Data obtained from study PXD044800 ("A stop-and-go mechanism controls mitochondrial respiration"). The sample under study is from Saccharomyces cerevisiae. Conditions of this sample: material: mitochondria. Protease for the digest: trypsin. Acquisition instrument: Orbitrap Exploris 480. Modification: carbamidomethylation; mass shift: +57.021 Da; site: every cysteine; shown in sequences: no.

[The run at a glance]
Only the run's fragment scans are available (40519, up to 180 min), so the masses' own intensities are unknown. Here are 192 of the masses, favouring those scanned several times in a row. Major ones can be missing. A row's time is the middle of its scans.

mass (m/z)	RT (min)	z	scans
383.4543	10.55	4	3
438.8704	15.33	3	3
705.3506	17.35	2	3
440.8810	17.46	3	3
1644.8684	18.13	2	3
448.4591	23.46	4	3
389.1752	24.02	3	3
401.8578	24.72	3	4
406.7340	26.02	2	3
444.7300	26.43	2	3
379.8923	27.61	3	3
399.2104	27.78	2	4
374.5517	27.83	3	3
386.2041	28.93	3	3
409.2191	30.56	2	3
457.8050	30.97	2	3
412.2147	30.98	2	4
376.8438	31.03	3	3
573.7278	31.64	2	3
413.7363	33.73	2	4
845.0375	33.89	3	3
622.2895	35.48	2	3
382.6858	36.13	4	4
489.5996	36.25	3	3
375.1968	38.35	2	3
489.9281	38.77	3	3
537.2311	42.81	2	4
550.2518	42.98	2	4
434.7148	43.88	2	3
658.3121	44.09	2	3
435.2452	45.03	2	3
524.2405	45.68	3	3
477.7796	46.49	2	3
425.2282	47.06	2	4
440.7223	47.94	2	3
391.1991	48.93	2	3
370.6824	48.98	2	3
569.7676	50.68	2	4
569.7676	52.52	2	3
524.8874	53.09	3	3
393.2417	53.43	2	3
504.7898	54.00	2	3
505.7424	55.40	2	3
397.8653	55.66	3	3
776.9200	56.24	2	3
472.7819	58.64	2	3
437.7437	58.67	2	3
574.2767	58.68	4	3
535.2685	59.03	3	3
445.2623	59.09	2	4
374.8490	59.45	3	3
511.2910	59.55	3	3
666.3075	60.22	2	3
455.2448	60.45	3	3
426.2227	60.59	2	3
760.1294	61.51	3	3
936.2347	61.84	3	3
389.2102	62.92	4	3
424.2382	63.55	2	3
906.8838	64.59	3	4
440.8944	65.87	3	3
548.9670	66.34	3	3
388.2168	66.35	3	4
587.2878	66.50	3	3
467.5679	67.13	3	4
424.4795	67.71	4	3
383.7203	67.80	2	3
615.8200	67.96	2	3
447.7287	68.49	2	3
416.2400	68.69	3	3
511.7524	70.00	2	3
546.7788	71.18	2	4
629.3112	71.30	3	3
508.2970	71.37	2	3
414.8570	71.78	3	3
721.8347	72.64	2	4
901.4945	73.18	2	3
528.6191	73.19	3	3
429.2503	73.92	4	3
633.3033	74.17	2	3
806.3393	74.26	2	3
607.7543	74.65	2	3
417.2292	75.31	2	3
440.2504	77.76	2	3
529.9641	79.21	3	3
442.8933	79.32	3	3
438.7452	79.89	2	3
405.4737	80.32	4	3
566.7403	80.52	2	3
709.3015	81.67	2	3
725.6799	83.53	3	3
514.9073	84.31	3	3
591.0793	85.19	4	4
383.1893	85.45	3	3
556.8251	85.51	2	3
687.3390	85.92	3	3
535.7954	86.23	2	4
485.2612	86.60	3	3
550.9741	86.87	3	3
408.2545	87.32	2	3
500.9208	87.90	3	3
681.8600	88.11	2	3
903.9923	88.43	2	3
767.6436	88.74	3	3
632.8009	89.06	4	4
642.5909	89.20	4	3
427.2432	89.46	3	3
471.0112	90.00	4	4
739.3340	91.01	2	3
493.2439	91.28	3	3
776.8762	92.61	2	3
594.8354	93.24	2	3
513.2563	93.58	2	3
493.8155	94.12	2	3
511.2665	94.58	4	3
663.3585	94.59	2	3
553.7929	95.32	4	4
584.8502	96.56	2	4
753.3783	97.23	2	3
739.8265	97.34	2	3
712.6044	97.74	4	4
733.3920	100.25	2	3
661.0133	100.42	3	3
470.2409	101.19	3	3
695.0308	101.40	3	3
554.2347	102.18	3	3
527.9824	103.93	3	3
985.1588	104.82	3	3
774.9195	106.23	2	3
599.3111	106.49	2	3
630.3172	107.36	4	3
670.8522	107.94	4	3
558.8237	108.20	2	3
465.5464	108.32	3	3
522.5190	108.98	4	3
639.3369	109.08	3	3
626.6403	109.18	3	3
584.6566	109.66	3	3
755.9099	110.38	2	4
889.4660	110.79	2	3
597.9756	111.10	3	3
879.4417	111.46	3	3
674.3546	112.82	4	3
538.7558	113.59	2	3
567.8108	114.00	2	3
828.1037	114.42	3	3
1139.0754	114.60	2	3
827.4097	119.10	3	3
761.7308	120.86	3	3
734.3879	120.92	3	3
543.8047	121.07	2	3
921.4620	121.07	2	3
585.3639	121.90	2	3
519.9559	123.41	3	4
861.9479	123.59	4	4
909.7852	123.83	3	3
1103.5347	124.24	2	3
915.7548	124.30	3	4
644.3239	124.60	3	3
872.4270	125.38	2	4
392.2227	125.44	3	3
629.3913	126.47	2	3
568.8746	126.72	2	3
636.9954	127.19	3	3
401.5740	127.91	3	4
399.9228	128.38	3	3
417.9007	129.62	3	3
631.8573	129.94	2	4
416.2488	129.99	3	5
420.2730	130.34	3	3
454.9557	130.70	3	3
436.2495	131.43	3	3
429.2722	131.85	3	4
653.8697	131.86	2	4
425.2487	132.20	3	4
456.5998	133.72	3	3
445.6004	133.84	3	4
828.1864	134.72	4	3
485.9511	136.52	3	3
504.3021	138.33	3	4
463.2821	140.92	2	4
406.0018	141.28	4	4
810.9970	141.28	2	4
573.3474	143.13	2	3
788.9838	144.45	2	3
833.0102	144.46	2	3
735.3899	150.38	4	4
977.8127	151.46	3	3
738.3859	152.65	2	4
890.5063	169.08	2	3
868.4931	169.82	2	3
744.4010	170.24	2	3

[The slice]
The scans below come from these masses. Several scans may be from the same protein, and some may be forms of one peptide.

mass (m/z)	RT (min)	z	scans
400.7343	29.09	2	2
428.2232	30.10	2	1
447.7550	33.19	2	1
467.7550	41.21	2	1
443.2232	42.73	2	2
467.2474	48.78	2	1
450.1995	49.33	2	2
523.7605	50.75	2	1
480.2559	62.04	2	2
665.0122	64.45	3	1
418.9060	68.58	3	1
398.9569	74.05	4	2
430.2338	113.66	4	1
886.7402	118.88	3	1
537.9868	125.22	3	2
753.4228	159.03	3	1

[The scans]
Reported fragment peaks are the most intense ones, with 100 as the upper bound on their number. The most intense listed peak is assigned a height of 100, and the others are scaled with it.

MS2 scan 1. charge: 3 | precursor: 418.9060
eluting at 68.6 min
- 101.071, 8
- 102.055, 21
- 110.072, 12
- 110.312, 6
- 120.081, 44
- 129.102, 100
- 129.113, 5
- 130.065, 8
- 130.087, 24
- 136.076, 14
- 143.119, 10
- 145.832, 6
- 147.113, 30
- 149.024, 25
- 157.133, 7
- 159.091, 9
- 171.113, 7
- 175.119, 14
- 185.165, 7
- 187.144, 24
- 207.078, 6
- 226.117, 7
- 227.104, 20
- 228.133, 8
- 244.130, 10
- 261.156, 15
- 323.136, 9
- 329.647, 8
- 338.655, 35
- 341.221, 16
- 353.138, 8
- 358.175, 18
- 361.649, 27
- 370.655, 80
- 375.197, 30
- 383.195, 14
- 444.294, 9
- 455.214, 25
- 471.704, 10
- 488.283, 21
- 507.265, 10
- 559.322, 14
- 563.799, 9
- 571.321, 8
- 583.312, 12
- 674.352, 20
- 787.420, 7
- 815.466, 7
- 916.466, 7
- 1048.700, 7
Possible identities:
  IKPELDALNNK (prob. 0.99)
Source protein: Mitochondrial inner membrane protein OXA1 (OXA1, P39952)
Annotation: 102.055 imm(E); 129.102 y1-H2O; 130.087 y1-NH3; 147.113 y1; 244.130 y2-NH3; 261.156 y2; 358.175 y3-NH3; 375.197 y3; 455.214 PELD internal; 488.283 y4; 507.265 y9^2; 559.322 y5; 571.321 y10^2; 674.352 y6; 787.420 y7; 916.466 y8

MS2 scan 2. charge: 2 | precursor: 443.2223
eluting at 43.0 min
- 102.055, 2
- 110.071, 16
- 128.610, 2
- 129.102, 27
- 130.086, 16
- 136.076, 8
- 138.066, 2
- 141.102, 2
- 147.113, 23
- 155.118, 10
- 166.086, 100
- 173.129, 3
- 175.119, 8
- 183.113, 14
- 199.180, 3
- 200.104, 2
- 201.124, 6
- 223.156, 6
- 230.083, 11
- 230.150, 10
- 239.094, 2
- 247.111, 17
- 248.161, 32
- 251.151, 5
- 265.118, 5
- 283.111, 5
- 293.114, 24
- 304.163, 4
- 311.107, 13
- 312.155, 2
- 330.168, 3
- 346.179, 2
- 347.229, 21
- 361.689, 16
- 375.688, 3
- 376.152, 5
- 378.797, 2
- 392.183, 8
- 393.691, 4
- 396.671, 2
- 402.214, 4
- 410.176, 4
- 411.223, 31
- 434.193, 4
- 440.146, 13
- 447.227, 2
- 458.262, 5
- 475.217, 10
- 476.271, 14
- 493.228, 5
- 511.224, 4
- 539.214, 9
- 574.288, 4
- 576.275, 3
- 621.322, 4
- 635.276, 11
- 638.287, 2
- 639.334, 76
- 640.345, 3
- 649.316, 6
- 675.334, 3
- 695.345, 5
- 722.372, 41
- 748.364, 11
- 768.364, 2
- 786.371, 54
Possible identities:
  VM[+15.9949]YEVTK (prob. 0.99)
Source protein: Mitochondrial 15S rRNA processing factor CCM1 (CCM1, P48237)
Annotation: 102.055 imm(E); 129.102 y1-H2O; 130.086 y1-NH3; 136.076 imm(Y); 147.113 y1; 183.113 b2-CH4SO; 230.150 y2-H2O; 247.111 b2; 248.161 y2; 312.155 EVT-H2O internal; 330.168 EVT internal; 346.179 b3-CH4SO; 347.229 y3; 361.689 y6-CH4SO^2; 392.183 YEV internal; 393.691 y6^2; 410.176 b3; 411.223 p-CH4SO^2; 440.146 M[+15.9949]YE internal; 458.262 y4-H2O; 475.217 b4-CH4SO; 476.271 y4; 493.228 YEVT internal; 511.224 a4; 539.214 b4; 574.288 b5-CH4SO; 621.322 y5-H2O; 638.287 b5; 639.334 y5; 675.334 b6-CH4SO; 722.372 y6-CH4SO; 768.364 y6-H2O; 786.371 y6

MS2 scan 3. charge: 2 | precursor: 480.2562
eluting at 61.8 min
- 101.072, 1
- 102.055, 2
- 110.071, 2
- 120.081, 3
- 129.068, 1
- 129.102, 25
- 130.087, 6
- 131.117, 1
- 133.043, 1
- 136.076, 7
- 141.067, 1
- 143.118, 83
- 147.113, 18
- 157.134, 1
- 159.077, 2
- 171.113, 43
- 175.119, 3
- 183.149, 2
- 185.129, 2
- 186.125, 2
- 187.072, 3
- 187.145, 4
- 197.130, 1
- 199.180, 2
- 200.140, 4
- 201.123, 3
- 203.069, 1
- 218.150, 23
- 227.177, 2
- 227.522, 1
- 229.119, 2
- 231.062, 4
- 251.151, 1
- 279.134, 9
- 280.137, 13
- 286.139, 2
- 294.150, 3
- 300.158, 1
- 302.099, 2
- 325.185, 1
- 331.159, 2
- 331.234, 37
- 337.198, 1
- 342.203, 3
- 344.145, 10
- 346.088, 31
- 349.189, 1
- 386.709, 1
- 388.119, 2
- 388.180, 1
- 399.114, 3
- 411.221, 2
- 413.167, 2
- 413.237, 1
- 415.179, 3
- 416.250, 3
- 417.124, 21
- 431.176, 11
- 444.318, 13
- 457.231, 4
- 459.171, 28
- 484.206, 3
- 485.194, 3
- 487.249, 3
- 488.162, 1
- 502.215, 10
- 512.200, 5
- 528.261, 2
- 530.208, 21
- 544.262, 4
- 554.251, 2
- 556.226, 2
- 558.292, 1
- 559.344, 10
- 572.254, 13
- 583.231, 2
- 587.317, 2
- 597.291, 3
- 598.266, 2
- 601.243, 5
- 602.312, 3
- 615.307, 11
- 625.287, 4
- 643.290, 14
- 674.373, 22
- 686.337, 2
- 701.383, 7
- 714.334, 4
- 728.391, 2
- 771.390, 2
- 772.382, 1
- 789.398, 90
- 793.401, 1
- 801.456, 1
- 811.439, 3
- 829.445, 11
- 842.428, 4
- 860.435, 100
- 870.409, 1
Possible identities:
  VADDDILAK (prob. 0.99)
Source protein: Mitochondrial 15S rRNA processing factor CCM1 (CCM1, P48237)
Annotation: 129.102 y1-H2O; 130.087 y1-NH3; 143.118 a2; 147.113 y1; 157.134 LA-CO internal; 159.077 AD-CO internal; 171.113 b2; 185.129 LA internal; 187.072 AD internal; 199.180 IL-CO internal; 200.140 y2-H2O; 201.123 y2-NH3; 218.150 y2; 227.177 IL internal; 229.119 DI internal; 231.062 DD internal; 286.139 b3; 302.099 ADD internal; 331.234 y3; 342.203 DIL internal; 344.145 DDI internal; 346.088 DDD internal; 413.237 DILA internal; 417.124 ADDD internal; 444.318 y4; 457.231 DDIL internal; 459.171 DDDI internal; 559.344 y5; 674.373 y6; 771.390 y7-H2O; 789.398 y7; 842.428 y8-H2O; 860.435 y8

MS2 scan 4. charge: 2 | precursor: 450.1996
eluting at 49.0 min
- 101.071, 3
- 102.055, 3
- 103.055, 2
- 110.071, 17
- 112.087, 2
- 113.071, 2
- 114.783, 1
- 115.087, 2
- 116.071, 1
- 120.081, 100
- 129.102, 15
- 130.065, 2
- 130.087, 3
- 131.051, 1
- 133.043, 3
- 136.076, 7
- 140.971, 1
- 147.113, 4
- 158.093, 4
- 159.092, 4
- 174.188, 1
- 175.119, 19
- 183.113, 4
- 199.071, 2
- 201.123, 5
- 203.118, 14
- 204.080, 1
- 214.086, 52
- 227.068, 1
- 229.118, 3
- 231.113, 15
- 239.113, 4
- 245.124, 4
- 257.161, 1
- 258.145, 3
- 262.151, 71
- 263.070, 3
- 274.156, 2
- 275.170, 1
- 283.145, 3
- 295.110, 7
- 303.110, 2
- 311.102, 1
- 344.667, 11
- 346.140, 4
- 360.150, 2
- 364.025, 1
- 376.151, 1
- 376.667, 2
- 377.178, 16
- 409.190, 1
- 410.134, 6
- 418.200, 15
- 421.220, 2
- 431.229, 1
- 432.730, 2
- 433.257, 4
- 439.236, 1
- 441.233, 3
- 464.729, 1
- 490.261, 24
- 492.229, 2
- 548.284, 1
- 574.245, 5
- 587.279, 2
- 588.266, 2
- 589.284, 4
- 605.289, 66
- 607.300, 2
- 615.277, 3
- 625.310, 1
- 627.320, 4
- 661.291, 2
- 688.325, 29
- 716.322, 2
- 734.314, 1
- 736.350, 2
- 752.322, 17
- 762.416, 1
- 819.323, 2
Possible identities:
  FM[+15.9949]DIDSR (prob. 0.99)
Source protein: Mitochondrial 15S rRNA processing factor CCM1 (CCM1, P48237)
Annotation: 112.087 imm(R-NH3); 120.081 imm(F); 158.093 y1-NH3; 175.119 y1; 201.123 DI-CO internal; 229.118 DI internal; 231.113 b2-CH4SO; 245.124 y2-NH3; 262.151 y2; 263.070 M[+15.9949]D internal; 295.110 b2; 344.667 y6-CH4SO^2; 346.140 b3-CH4SO; 360.150 y3-NH3; 376.151 M[+15.9949]DI internal; 376.667 y6^2; 377.178 y3; 410.134 b3; 418.200 p-CH4SO^2; 490.261 y4; 587.279 y5-H2O; 588.266 y5-NH3; 605.289 y5; 688.325 y6-CH4SO; 734.314 y6-H2O; 752.322 y6

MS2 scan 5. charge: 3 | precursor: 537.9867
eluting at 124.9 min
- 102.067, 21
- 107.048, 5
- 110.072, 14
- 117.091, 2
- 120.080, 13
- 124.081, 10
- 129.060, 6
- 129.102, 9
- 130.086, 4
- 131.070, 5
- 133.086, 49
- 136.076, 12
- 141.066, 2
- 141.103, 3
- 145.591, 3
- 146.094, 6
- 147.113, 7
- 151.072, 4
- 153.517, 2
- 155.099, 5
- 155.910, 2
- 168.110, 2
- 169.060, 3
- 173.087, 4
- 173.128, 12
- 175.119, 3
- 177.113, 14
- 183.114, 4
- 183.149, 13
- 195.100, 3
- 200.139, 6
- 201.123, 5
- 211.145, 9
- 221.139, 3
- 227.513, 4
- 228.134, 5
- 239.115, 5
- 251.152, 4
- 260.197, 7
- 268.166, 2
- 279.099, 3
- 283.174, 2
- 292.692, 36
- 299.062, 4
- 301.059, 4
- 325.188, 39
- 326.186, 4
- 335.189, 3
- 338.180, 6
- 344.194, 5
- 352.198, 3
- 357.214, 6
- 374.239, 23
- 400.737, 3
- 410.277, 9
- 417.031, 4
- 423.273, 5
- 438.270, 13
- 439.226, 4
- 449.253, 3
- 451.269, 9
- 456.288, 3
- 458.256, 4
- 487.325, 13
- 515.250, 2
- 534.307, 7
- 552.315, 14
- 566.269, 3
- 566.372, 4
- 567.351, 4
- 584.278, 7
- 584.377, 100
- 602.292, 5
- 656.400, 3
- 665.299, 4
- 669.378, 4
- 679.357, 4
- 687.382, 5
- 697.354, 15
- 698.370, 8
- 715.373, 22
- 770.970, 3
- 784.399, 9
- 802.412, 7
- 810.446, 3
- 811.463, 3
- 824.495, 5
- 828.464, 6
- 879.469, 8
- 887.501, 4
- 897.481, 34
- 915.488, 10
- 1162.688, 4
Possible identities:
  ISLHTYLSIPINLK (prob. 0.99)
Source protein: Mitochondrial 15S rRNA processing factor CCM1 (CCM1, P48237)
Annotation: 110.072 imm(H); 129.102 y1-H2O; 130.086 y1-NH3; 136.076 imm(Y); 147.113 y1; 173.128 a2; 183.114 b2-H2O; 183.149 IP-CO internal; 200.139 IN-CO internal; 201.123 b2; 211.145 IP internal; 228.134 IN internal; 239.115 HT internal; 251.152 LH internal; 260.197 y2; 292.692 y5^2; 325.188 PIN internal; 338.180 SLH internal; 352.198 LHT internal; 357.214 y3-NH3; 374.239 y3; 423.273 a4; 438.270 IPIN internal; 449.253 b8-H2O^2; 451.269 b4; 458.256 b8^2; 487.325 y4; 534.307 b5-H2O; 552.315 b5; 567.351 y5-NH3; 584.377 y5; 687.382 a6; 715.373 b6; 810.446 b7-H2O; 828.464 b7; 887.501 a8; 897.481 b8-H2O; 915.488 b8

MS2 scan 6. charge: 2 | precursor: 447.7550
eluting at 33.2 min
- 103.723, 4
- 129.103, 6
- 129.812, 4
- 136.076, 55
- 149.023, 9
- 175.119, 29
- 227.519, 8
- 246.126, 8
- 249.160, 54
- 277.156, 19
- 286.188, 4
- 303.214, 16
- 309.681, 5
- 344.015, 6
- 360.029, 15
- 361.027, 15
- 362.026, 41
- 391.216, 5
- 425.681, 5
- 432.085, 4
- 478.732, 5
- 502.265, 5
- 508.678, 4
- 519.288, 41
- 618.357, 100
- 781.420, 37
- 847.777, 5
Possible identities:
  LYVSEKR (prob. 0.98)
Source protein: Mitochondrial 15S rRNA processing factor CCM1 (CCM1, P48237)
Annotation: 136.076 imm(Y); 175.119 y1; 249.160 a2; 277.156 b2; 286.188 y2-NH3; 303.214 y2; 309.681 y5^2; 391.216 y6^2; 502.265 y4-NH3; 519.288 y4; 618.357 y5; 781.420 y6

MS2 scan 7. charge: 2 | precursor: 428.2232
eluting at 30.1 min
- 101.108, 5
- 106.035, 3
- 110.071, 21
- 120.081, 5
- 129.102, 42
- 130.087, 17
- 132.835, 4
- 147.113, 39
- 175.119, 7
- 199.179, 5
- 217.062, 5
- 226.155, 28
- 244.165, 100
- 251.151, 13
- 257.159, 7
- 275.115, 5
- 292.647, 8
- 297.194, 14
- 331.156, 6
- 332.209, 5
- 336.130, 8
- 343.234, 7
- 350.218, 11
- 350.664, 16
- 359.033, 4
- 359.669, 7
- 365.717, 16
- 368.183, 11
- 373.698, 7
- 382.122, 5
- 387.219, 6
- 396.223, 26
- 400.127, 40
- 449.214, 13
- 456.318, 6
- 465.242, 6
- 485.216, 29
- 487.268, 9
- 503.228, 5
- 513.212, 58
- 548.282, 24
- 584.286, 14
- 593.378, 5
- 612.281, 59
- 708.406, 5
Possible identities:
  M[+15.9949]DHLVPK (prob. 0.99)
Source protein: Mitochondrial 15S rRNA processing factor CCM1 (CCM1, P48237)
Annotation: 101.108 imm(K); 110.071 imm(H); 129.102 y1-H2O; 130.087 y1-NH3; 147.113 y1; 226.155 y2-H2O; 244.165 y2; 251.151 HL internal; 297.194 y5^2; 336.130 b3-CH4SO; 343.234 y3; 350.218 HLV internal; 382.122 b3-H2O; 396.223 p-CH4SO^2; 400.127 b3; 449.214 b4-CH4SO; 456.318 y4; 465.242 DHLV internal; 485.216 a4; 513.212 b4; 548.282 b5-CH4SO; 584.286 a5; 593.378 y5; 612.281 b5; 708.406 y6

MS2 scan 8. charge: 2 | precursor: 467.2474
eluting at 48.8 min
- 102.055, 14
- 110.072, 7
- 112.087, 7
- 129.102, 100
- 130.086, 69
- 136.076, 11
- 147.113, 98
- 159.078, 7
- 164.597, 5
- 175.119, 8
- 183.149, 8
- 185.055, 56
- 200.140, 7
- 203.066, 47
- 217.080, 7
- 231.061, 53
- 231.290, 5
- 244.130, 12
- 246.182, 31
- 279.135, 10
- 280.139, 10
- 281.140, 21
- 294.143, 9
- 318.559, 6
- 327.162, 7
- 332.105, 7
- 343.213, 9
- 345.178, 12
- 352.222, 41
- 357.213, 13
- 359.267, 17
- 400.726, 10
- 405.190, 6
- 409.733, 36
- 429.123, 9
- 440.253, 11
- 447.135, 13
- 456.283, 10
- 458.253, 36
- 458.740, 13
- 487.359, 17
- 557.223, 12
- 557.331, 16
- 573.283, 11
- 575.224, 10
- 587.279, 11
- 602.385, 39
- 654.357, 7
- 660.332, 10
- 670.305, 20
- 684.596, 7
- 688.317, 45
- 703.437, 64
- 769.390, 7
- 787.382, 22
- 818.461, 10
Possible identities:
  DDTDKLVK (prob. 0.99)
Source protein: Mitochondrial 15S rRNA processing factor CCM1 (CCM1, P48237)
Annotation: 129.102 y1-H2O; 130.086 y1-NH3; 147.113 y1; 203.066 a2; 217.080 DT internal; 231.061 b2; 244.130 DK internal; 246.182 y2; 332.105 b3; 343.213 y6-H2O^2; 345.178 TDK internal; 352.222 y6^2; 357.213 DKL internal; 359.267 y3; 400.726 y7-H2O^2; 409.733 y7^2; 429.123 b4-H2O; 447.135 b4; 456.283 DKLV internal; 458.740 p-NH3^2; 487.359 y4; 557.223 b5-H2O; 575.224 b5; 602.385 y5; 670.305 b6-H2O; 688.317 b6; 703.437 y6; 787.382 b7; 818.461 y7

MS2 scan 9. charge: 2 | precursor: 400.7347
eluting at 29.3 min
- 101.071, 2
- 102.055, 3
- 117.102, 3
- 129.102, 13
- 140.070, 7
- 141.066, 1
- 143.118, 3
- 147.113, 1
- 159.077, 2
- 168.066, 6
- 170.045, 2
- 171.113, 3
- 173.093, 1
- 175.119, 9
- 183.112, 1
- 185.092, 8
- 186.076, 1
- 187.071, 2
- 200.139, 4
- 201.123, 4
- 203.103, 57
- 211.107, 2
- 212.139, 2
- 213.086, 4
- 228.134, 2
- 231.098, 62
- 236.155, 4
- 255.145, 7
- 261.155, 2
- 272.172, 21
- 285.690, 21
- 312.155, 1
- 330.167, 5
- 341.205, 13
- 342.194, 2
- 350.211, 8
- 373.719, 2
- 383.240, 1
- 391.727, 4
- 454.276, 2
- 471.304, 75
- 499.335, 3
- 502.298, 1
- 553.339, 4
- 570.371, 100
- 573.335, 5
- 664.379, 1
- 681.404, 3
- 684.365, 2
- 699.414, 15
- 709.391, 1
Possible identities:
  TEVAKPR (prob. 0.98)
Source protein: Mitochondrial inner membrane protein OXA1 (OXA1, P39952)
Annotation: 102.055 imm(E); 143.118 VA-CO internal; 171.113 VA internal; 175.119 y1; 200.139 AK internal; 203.103 a2; 213.086 b2-H2O; 231.098 b2; 236.155 y4^2; 255.145 y2-NH3; 272.172 y2; 285.690 y5^2; 312.155 b3-H2O; 330.167 b3; 341.205 y6-H2O^2; 350.211 y6^2; 383.240 y3-NH3; 391.727 p-H2O^2; 454.276 y4-NH3; 471.304 y4; 570.371 y5; 681.404 y6-H2O; 699.414 y6

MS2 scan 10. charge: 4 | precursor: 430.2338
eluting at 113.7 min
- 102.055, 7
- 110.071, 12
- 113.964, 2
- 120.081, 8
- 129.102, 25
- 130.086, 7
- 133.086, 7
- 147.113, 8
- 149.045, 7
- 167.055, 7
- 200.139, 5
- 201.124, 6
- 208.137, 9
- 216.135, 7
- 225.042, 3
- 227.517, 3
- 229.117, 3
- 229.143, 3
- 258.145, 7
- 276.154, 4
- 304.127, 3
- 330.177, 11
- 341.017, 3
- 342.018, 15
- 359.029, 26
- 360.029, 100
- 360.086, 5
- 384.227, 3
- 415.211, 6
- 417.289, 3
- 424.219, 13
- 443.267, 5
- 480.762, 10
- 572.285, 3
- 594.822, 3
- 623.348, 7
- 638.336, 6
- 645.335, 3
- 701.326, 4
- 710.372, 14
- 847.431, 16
Possible identities:
  SKNLSDLIHSSFLEK (prob. 0.99)
Source protein: Mitochondrial 15S rRNA processing factor CCM1 (CCM1, P48237)
Annotation: 102.055 imm(E); 110.071 imm(H); 120.081 imm(F); 129.102 y1-H2O; 130.086 y1-NH3; 147.113 y1; 216.135 b2; 258.145 y2-H2O; 276.154 y2; 330.177 b3; 415.211 y7-H2O^2; 424.219 y7^2; 443.267 b4; 480.762 y8^2; 594.822 y10^2; 623.348 y5; 638.336 y11^2; 710.372 y6; 847.431 y7

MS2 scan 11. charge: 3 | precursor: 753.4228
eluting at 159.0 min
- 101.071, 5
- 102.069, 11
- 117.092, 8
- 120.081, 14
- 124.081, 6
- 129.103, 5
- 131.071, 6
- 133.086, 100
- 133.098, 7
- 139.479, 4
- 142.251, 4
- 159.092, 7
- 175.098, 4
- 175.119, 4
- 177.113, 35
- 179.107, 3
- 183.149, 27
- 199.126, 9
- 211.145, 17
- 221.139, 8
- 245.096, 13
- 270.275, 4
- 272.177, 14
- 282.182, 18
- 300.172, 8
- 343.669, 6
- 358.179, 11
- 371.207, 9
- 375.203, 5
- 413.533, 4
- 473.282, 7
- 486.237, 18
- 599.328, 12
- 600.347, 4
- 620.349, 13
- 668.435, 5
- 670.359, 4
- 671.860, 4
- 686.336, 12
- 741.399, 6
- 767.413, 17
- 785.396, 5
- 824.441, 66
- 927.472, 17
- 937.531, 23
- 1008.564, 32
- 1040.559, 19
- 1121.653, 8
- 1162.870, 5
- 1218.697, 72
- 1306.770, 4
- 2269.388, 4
Possible identities:
  WLAAPM[+15.9949]LQIPIALGFFNALR (prob. 0.99)
Source protein: Mitochondrial inner membrane protein OXA1 (OXA1, P39952)
Annotation: 101.071 imm(Q); 120.081 imm(F); 159.092 imm(W); 175.119 y1; 183.149 IP-CO internal; 211.145 IP internal; 245.096 PM[+15.9949] internal; 272.177 a2; 282.182 PIA internal; 300.172 b2; 358.179 PM[+15.9949]L internal; 371.207 b3; 473.282 y4; 486.237 PM[+15.9949]LQ internal; 620.349 y5; 686.336 b6; 767.413 y6; 824.441 y7; 927.472 b8; 937.531 y8; 1008.564 y9; 1040.559 b9; 1121.653 y10; 1218.697 y11

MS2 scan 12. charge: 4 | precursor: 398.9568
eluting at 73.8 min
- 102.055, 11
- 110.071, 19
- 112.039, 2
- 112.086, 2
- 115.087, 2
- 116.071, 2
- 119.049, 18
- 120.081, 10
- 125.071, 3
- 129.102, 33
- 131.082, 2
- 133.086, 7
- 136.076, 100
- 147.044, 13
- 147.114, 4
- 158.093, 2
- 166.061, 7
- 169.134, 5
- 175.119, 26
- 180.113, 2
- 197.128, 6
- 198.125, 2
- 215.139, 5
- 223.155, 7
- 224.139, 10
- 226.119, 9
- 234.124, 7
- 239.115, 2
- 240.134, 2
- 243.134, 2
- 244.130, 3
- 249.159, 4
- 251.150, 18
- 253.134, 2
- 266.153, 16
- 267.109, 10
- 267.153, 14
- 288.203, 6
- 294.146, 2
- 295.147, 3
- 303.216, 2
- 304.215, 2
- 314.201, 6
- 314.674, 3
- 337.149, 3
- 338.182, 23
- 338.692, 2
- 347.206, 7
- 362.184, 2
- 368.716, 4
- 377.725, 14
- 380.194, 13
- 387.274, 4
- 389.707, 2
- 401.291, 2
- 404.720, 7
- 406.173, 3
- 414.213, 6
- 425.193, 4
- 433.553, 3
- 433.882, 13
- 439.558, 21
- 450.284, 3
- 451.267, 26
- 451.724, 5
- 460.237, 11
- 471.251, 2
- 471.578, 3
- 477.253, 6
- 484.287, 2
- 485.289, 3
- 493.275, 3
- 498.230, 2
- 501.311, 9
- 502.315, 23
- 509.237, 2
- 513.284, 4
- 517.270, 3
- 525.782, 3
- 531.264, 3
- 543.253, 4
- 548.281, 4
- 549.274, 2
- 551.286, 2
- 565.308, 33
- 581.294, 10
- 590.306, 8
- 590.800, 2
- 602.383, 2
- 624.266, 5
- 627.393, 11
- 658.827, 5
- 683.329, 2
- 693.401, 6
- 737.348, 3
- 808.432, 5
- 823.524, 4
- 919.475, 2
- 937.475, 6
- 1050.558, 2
Possible identities:
  YLHELEDKNLYR (prob. 0.99)
Source protein: Mitochondrial 15S rRNA processing factor CCM1 (CCM1, P48237)
Annotation: 102.055 imm(E); 110.071 imm(H); 112.086 imm(R-NH3); 136.076 imm(Y); 158.093 y1-NH3; 175.119 y1; 215.139 EL-CO internal; 223.155 LH-CO internal; 239.115 HE-CO internal; 243.134 EL internal; 244.130 DK internal; 249.159 a2; 251.150 LH internal; 267.109 HE internal; 338.182 y2; 338.692 y5-NH3^2; 347.206 y5^2; 362.184 LHE-H2O internal; 380.194 LHE internal; 404.720 y6^2; 414.213 b3; 439.558 y10^3; 451.267 y3; 460.237 y7-H2O^2; 477.253 y11^3; 493.275 LHEL internal; 509.237 HELE internal; 517.270 y8-NH3^2; 525.782 y8^2; 543.253 b4; 548.281 y4-NH3; 565.308 y4; 581.294 y9-H2O^2; 590.306 y9^2; 658.827 y10^2; 693.401 y5; 808.432 y6; 937.475 y7; 1050.558 y8

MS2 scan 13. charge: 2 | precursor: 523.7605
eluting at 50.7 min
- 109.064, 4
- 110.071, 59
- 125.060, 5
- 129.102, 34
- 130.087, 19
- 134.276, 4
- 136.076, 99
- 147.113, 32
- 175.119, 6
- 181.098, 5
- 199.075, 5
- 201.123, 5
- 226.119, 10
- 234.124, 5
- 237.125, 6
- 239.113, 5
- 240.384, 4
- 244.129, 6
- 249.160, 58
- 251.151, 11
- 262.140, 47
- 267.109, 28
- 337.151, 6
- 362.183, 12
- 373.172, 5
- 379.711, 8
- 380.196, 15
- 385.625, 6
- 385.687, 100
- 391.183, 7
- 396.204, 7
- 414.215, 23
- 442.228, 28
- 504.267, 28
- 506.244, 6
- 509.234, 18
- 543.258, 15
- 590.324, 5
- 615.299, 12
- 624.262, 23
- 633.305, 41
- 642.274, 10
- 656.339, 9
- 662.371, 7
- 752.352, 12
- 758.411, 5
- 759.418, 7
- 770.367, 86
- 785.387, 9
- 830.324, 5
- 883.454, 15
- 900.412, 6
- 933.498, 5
Against scan 12, the neutral mass is about 546.29 Da lighter. The peaks in common include scan 12's b3 and b4. Moved by the same mass, divided by the ion's charge: scan 12's y5 to 147.113 (y1 here), y6 to 262.140 (y2 here), y7 to 391.183 (y3 here), y8 to 504.267 (y4 here), y10^2 to 385.687 (y6^2 here).
Possible identities:
  YLHELEDK (prob. 0.99)
Source protein: Mitochondrial 15S rRNA processing factor CCM1 (CCM1, P48237)
Annotation: 110.071 imm(H); 129.102 y1-H2O; 130.087 y1-NH3; 136.076 imm(Y); 147.113 y1; 239.113 HE-CO internal; 244.129 y2-H2O; 249.160 a2; 251.151 LH internal; 262.140 y2; 267.109 HE internal; 362.183 LHE-H2O internal; 373.172 y3-H2O; 380.196 LHE internal; 385.687 y6^2; 391.183 y3; 396.204 b3-H2O; 414.215 b3; 442.228 y7^2; 504.267 y4; 509.234 HELE internal; 543.258 b4; 615.299 y5-H2O; 633.305 y5; 656.339 b5; 752.352 y6-H2O; 770.367 y6; 785.387 b6; 883.454 y7; 900.412 b7

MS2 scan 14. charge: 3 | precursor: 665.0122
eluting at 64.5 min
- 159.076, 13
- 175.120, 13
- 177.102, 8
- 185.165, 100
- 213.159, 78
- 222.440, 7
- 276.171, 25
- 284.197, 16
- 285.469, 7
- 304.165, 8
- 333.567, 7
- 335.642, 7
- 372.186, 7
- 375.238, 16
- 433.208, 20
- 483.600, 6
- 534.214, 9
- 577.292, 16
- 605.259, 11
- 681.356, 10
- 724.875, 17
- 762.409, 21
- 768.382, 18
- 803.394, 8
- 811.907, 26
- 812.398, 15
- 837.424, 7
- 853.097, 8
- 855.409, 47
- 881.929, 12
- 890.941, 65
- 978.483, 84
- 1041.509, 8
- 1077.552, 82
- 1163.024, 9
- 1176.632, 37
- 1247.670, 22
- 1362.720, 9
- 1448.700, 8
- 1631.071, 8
Possible identities:
  VLASSSSNAVVSEGKSDSLR (prob. 0.99)
Source protein: Mitochondrial 15S rRNA processing factor CCM1 (CCM1, P48237)
Annotation: 159.076 AS internal; 175.120 y1; 185.165 a2; 213.159 b2; 284.197 b3; 372.186 SNAV internal; 375.238 y3; 577.292 y5; 681.356 y13^2; 724.875 y14^2; 762.409 y7; 768.382 y15^2; 803.394 y16-NH3^2; 811.907 y16^2; 855.409 y17^2; 881.929 y18-H2O^2; 890.941 y18^2; 978.483 y9; 1077.552 y10; 1176.632 y11; 1247.670 y12

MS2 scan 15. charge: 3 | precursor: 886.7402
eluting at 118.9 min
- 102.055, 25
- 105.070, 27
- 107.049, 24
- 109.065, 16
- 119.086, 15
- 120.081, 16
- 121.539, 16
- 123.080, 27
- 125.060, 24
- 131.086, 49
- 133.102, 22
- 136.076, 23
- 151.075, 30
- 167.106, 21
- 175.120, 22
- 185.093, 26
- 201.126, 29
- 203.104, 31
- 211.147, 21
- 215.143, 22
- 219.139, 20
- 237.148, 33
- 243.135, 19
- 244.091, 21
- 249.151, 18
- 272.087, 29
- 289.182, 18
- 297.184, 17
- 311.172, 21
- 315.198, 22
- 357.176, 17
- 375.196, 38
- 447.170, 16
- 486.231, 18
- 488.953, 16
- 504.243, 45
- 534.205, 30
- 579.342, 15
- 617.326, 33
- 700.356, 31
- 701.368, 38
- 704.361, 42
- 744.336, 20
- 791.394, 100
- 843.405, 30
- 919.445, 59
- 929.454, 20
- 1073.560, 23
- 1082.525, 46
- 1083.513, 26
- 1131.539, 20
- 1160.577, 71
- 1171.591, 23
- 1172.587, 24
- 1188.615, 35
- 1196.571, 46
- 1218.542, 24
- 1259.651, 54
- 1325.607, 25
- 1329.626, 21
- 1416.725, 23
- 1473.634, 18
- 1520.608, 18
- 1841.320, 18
Possible identities:
  TTEDSPLVTLEM[+15.9949]ENYQSSIEAER (prob. 0.99)
Source protein: Probable glucose transporter HXT5 (HXT5, P38695)
Annotation: 102.055 imm(E); 136.076 imm(Y); 175.120 y1; 185.093 b2-H2O; 203.104 b2; 375.196 y3; 447.170 b4; 486.231 y4-H2O; 504.243 y4; 534.205 b5; 617.326 y5; 704.361 y6; 744.336 b7; 791.394 y7; 843.405 b8; 919.445 y8; 1082.525 y9; 1196.571 y10; 1325.607 y11

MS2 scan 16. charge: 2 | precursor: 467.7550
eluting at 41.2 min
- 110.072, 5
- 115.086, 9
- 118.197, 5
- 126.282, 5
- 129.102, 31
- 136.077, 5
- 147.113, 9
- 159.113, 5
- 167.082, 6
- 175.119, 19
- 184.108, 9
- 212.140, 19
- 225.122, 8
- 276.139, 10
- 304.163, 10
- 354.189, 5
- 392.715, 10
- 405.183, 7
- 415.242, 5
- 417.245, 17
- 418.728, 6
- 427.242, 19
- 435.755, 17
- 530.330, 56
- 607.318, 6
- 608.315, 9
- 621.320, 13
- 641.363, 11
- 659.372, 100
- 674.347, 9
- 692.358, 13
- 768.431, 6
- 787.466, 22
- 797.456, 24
Possible identities:
  M[+15.9949]KELLER (prob. 0.99)
Source protein: Mitochondrial 15S rRNA processing factor CCM1 (CCM1, P48237)
Annotation: 175.119 y1; 212.140 b2-CH4SO; 276.139 b2; 304.163 y2; 405.183 b3; 417.245 y3; 435.755 p-CH4SO^2; 530.330 y4; 641.363 y5-H2O; 659.372 y5; 787.466 y6

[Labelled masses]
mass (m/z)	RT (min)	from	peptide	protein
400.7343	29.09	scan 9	TEVAKPR	OXA1
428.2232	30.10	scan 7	M[+15.9949]DHLVPK	CCM1
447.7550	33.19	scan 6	LYVSEKR	CCM1
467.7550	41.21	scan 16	M[+15.9949]KELLER	CCM1
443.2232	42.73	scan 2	VM[+15.9949]YEVTK	CCM1
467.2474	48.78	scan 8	DDTDKLVK	CCM1
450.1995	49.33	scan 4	FM[+15.9949]DIDSR	CCM1
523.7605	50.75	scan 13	YLHELEDK	CCM1
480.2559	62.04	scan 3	VADDDILAK	CCM1
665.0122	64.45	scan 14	VLASSSSNAVVSEGKSDSLR	CCM1
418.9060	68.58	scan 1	IKPELDALNNK	OXA1
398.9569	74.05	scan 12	YLHELEDKNLYR	CCM1
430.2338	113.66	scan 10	SKNLSDLIHSSFLEK	CCM1
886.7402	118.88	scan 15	TTEDSPLVTLEM[+15.9949]ENYQSSIEAER	HXT5
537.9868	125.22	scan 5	ISLHTYLSIPINLK	CCM1
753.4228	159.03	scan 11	WLAAPM[+15.9949]LQIPIALGFFNALR	OXA1

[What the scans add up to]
- Scans 1, 9 and 11: 3 peptides of Mitochondrial inner membrane protein OXA1 (OXA1, P39952). These scans cover residues 160-170, 200-219 and 328-334 of its 402 residues.
- Scans 2, 3, 4, 5, 6, 7, 8, 10, 12, 13, 14 and 16: 12 peptides of Mitochondrial 15S rRNA processing factor CCM1 (CCM1, P48237). These scans cover residues 117-138, 144-152, 169-182, 251-257, 401-420, 426-437, 544-551, 624-630 and 644-657 of its 864 residues.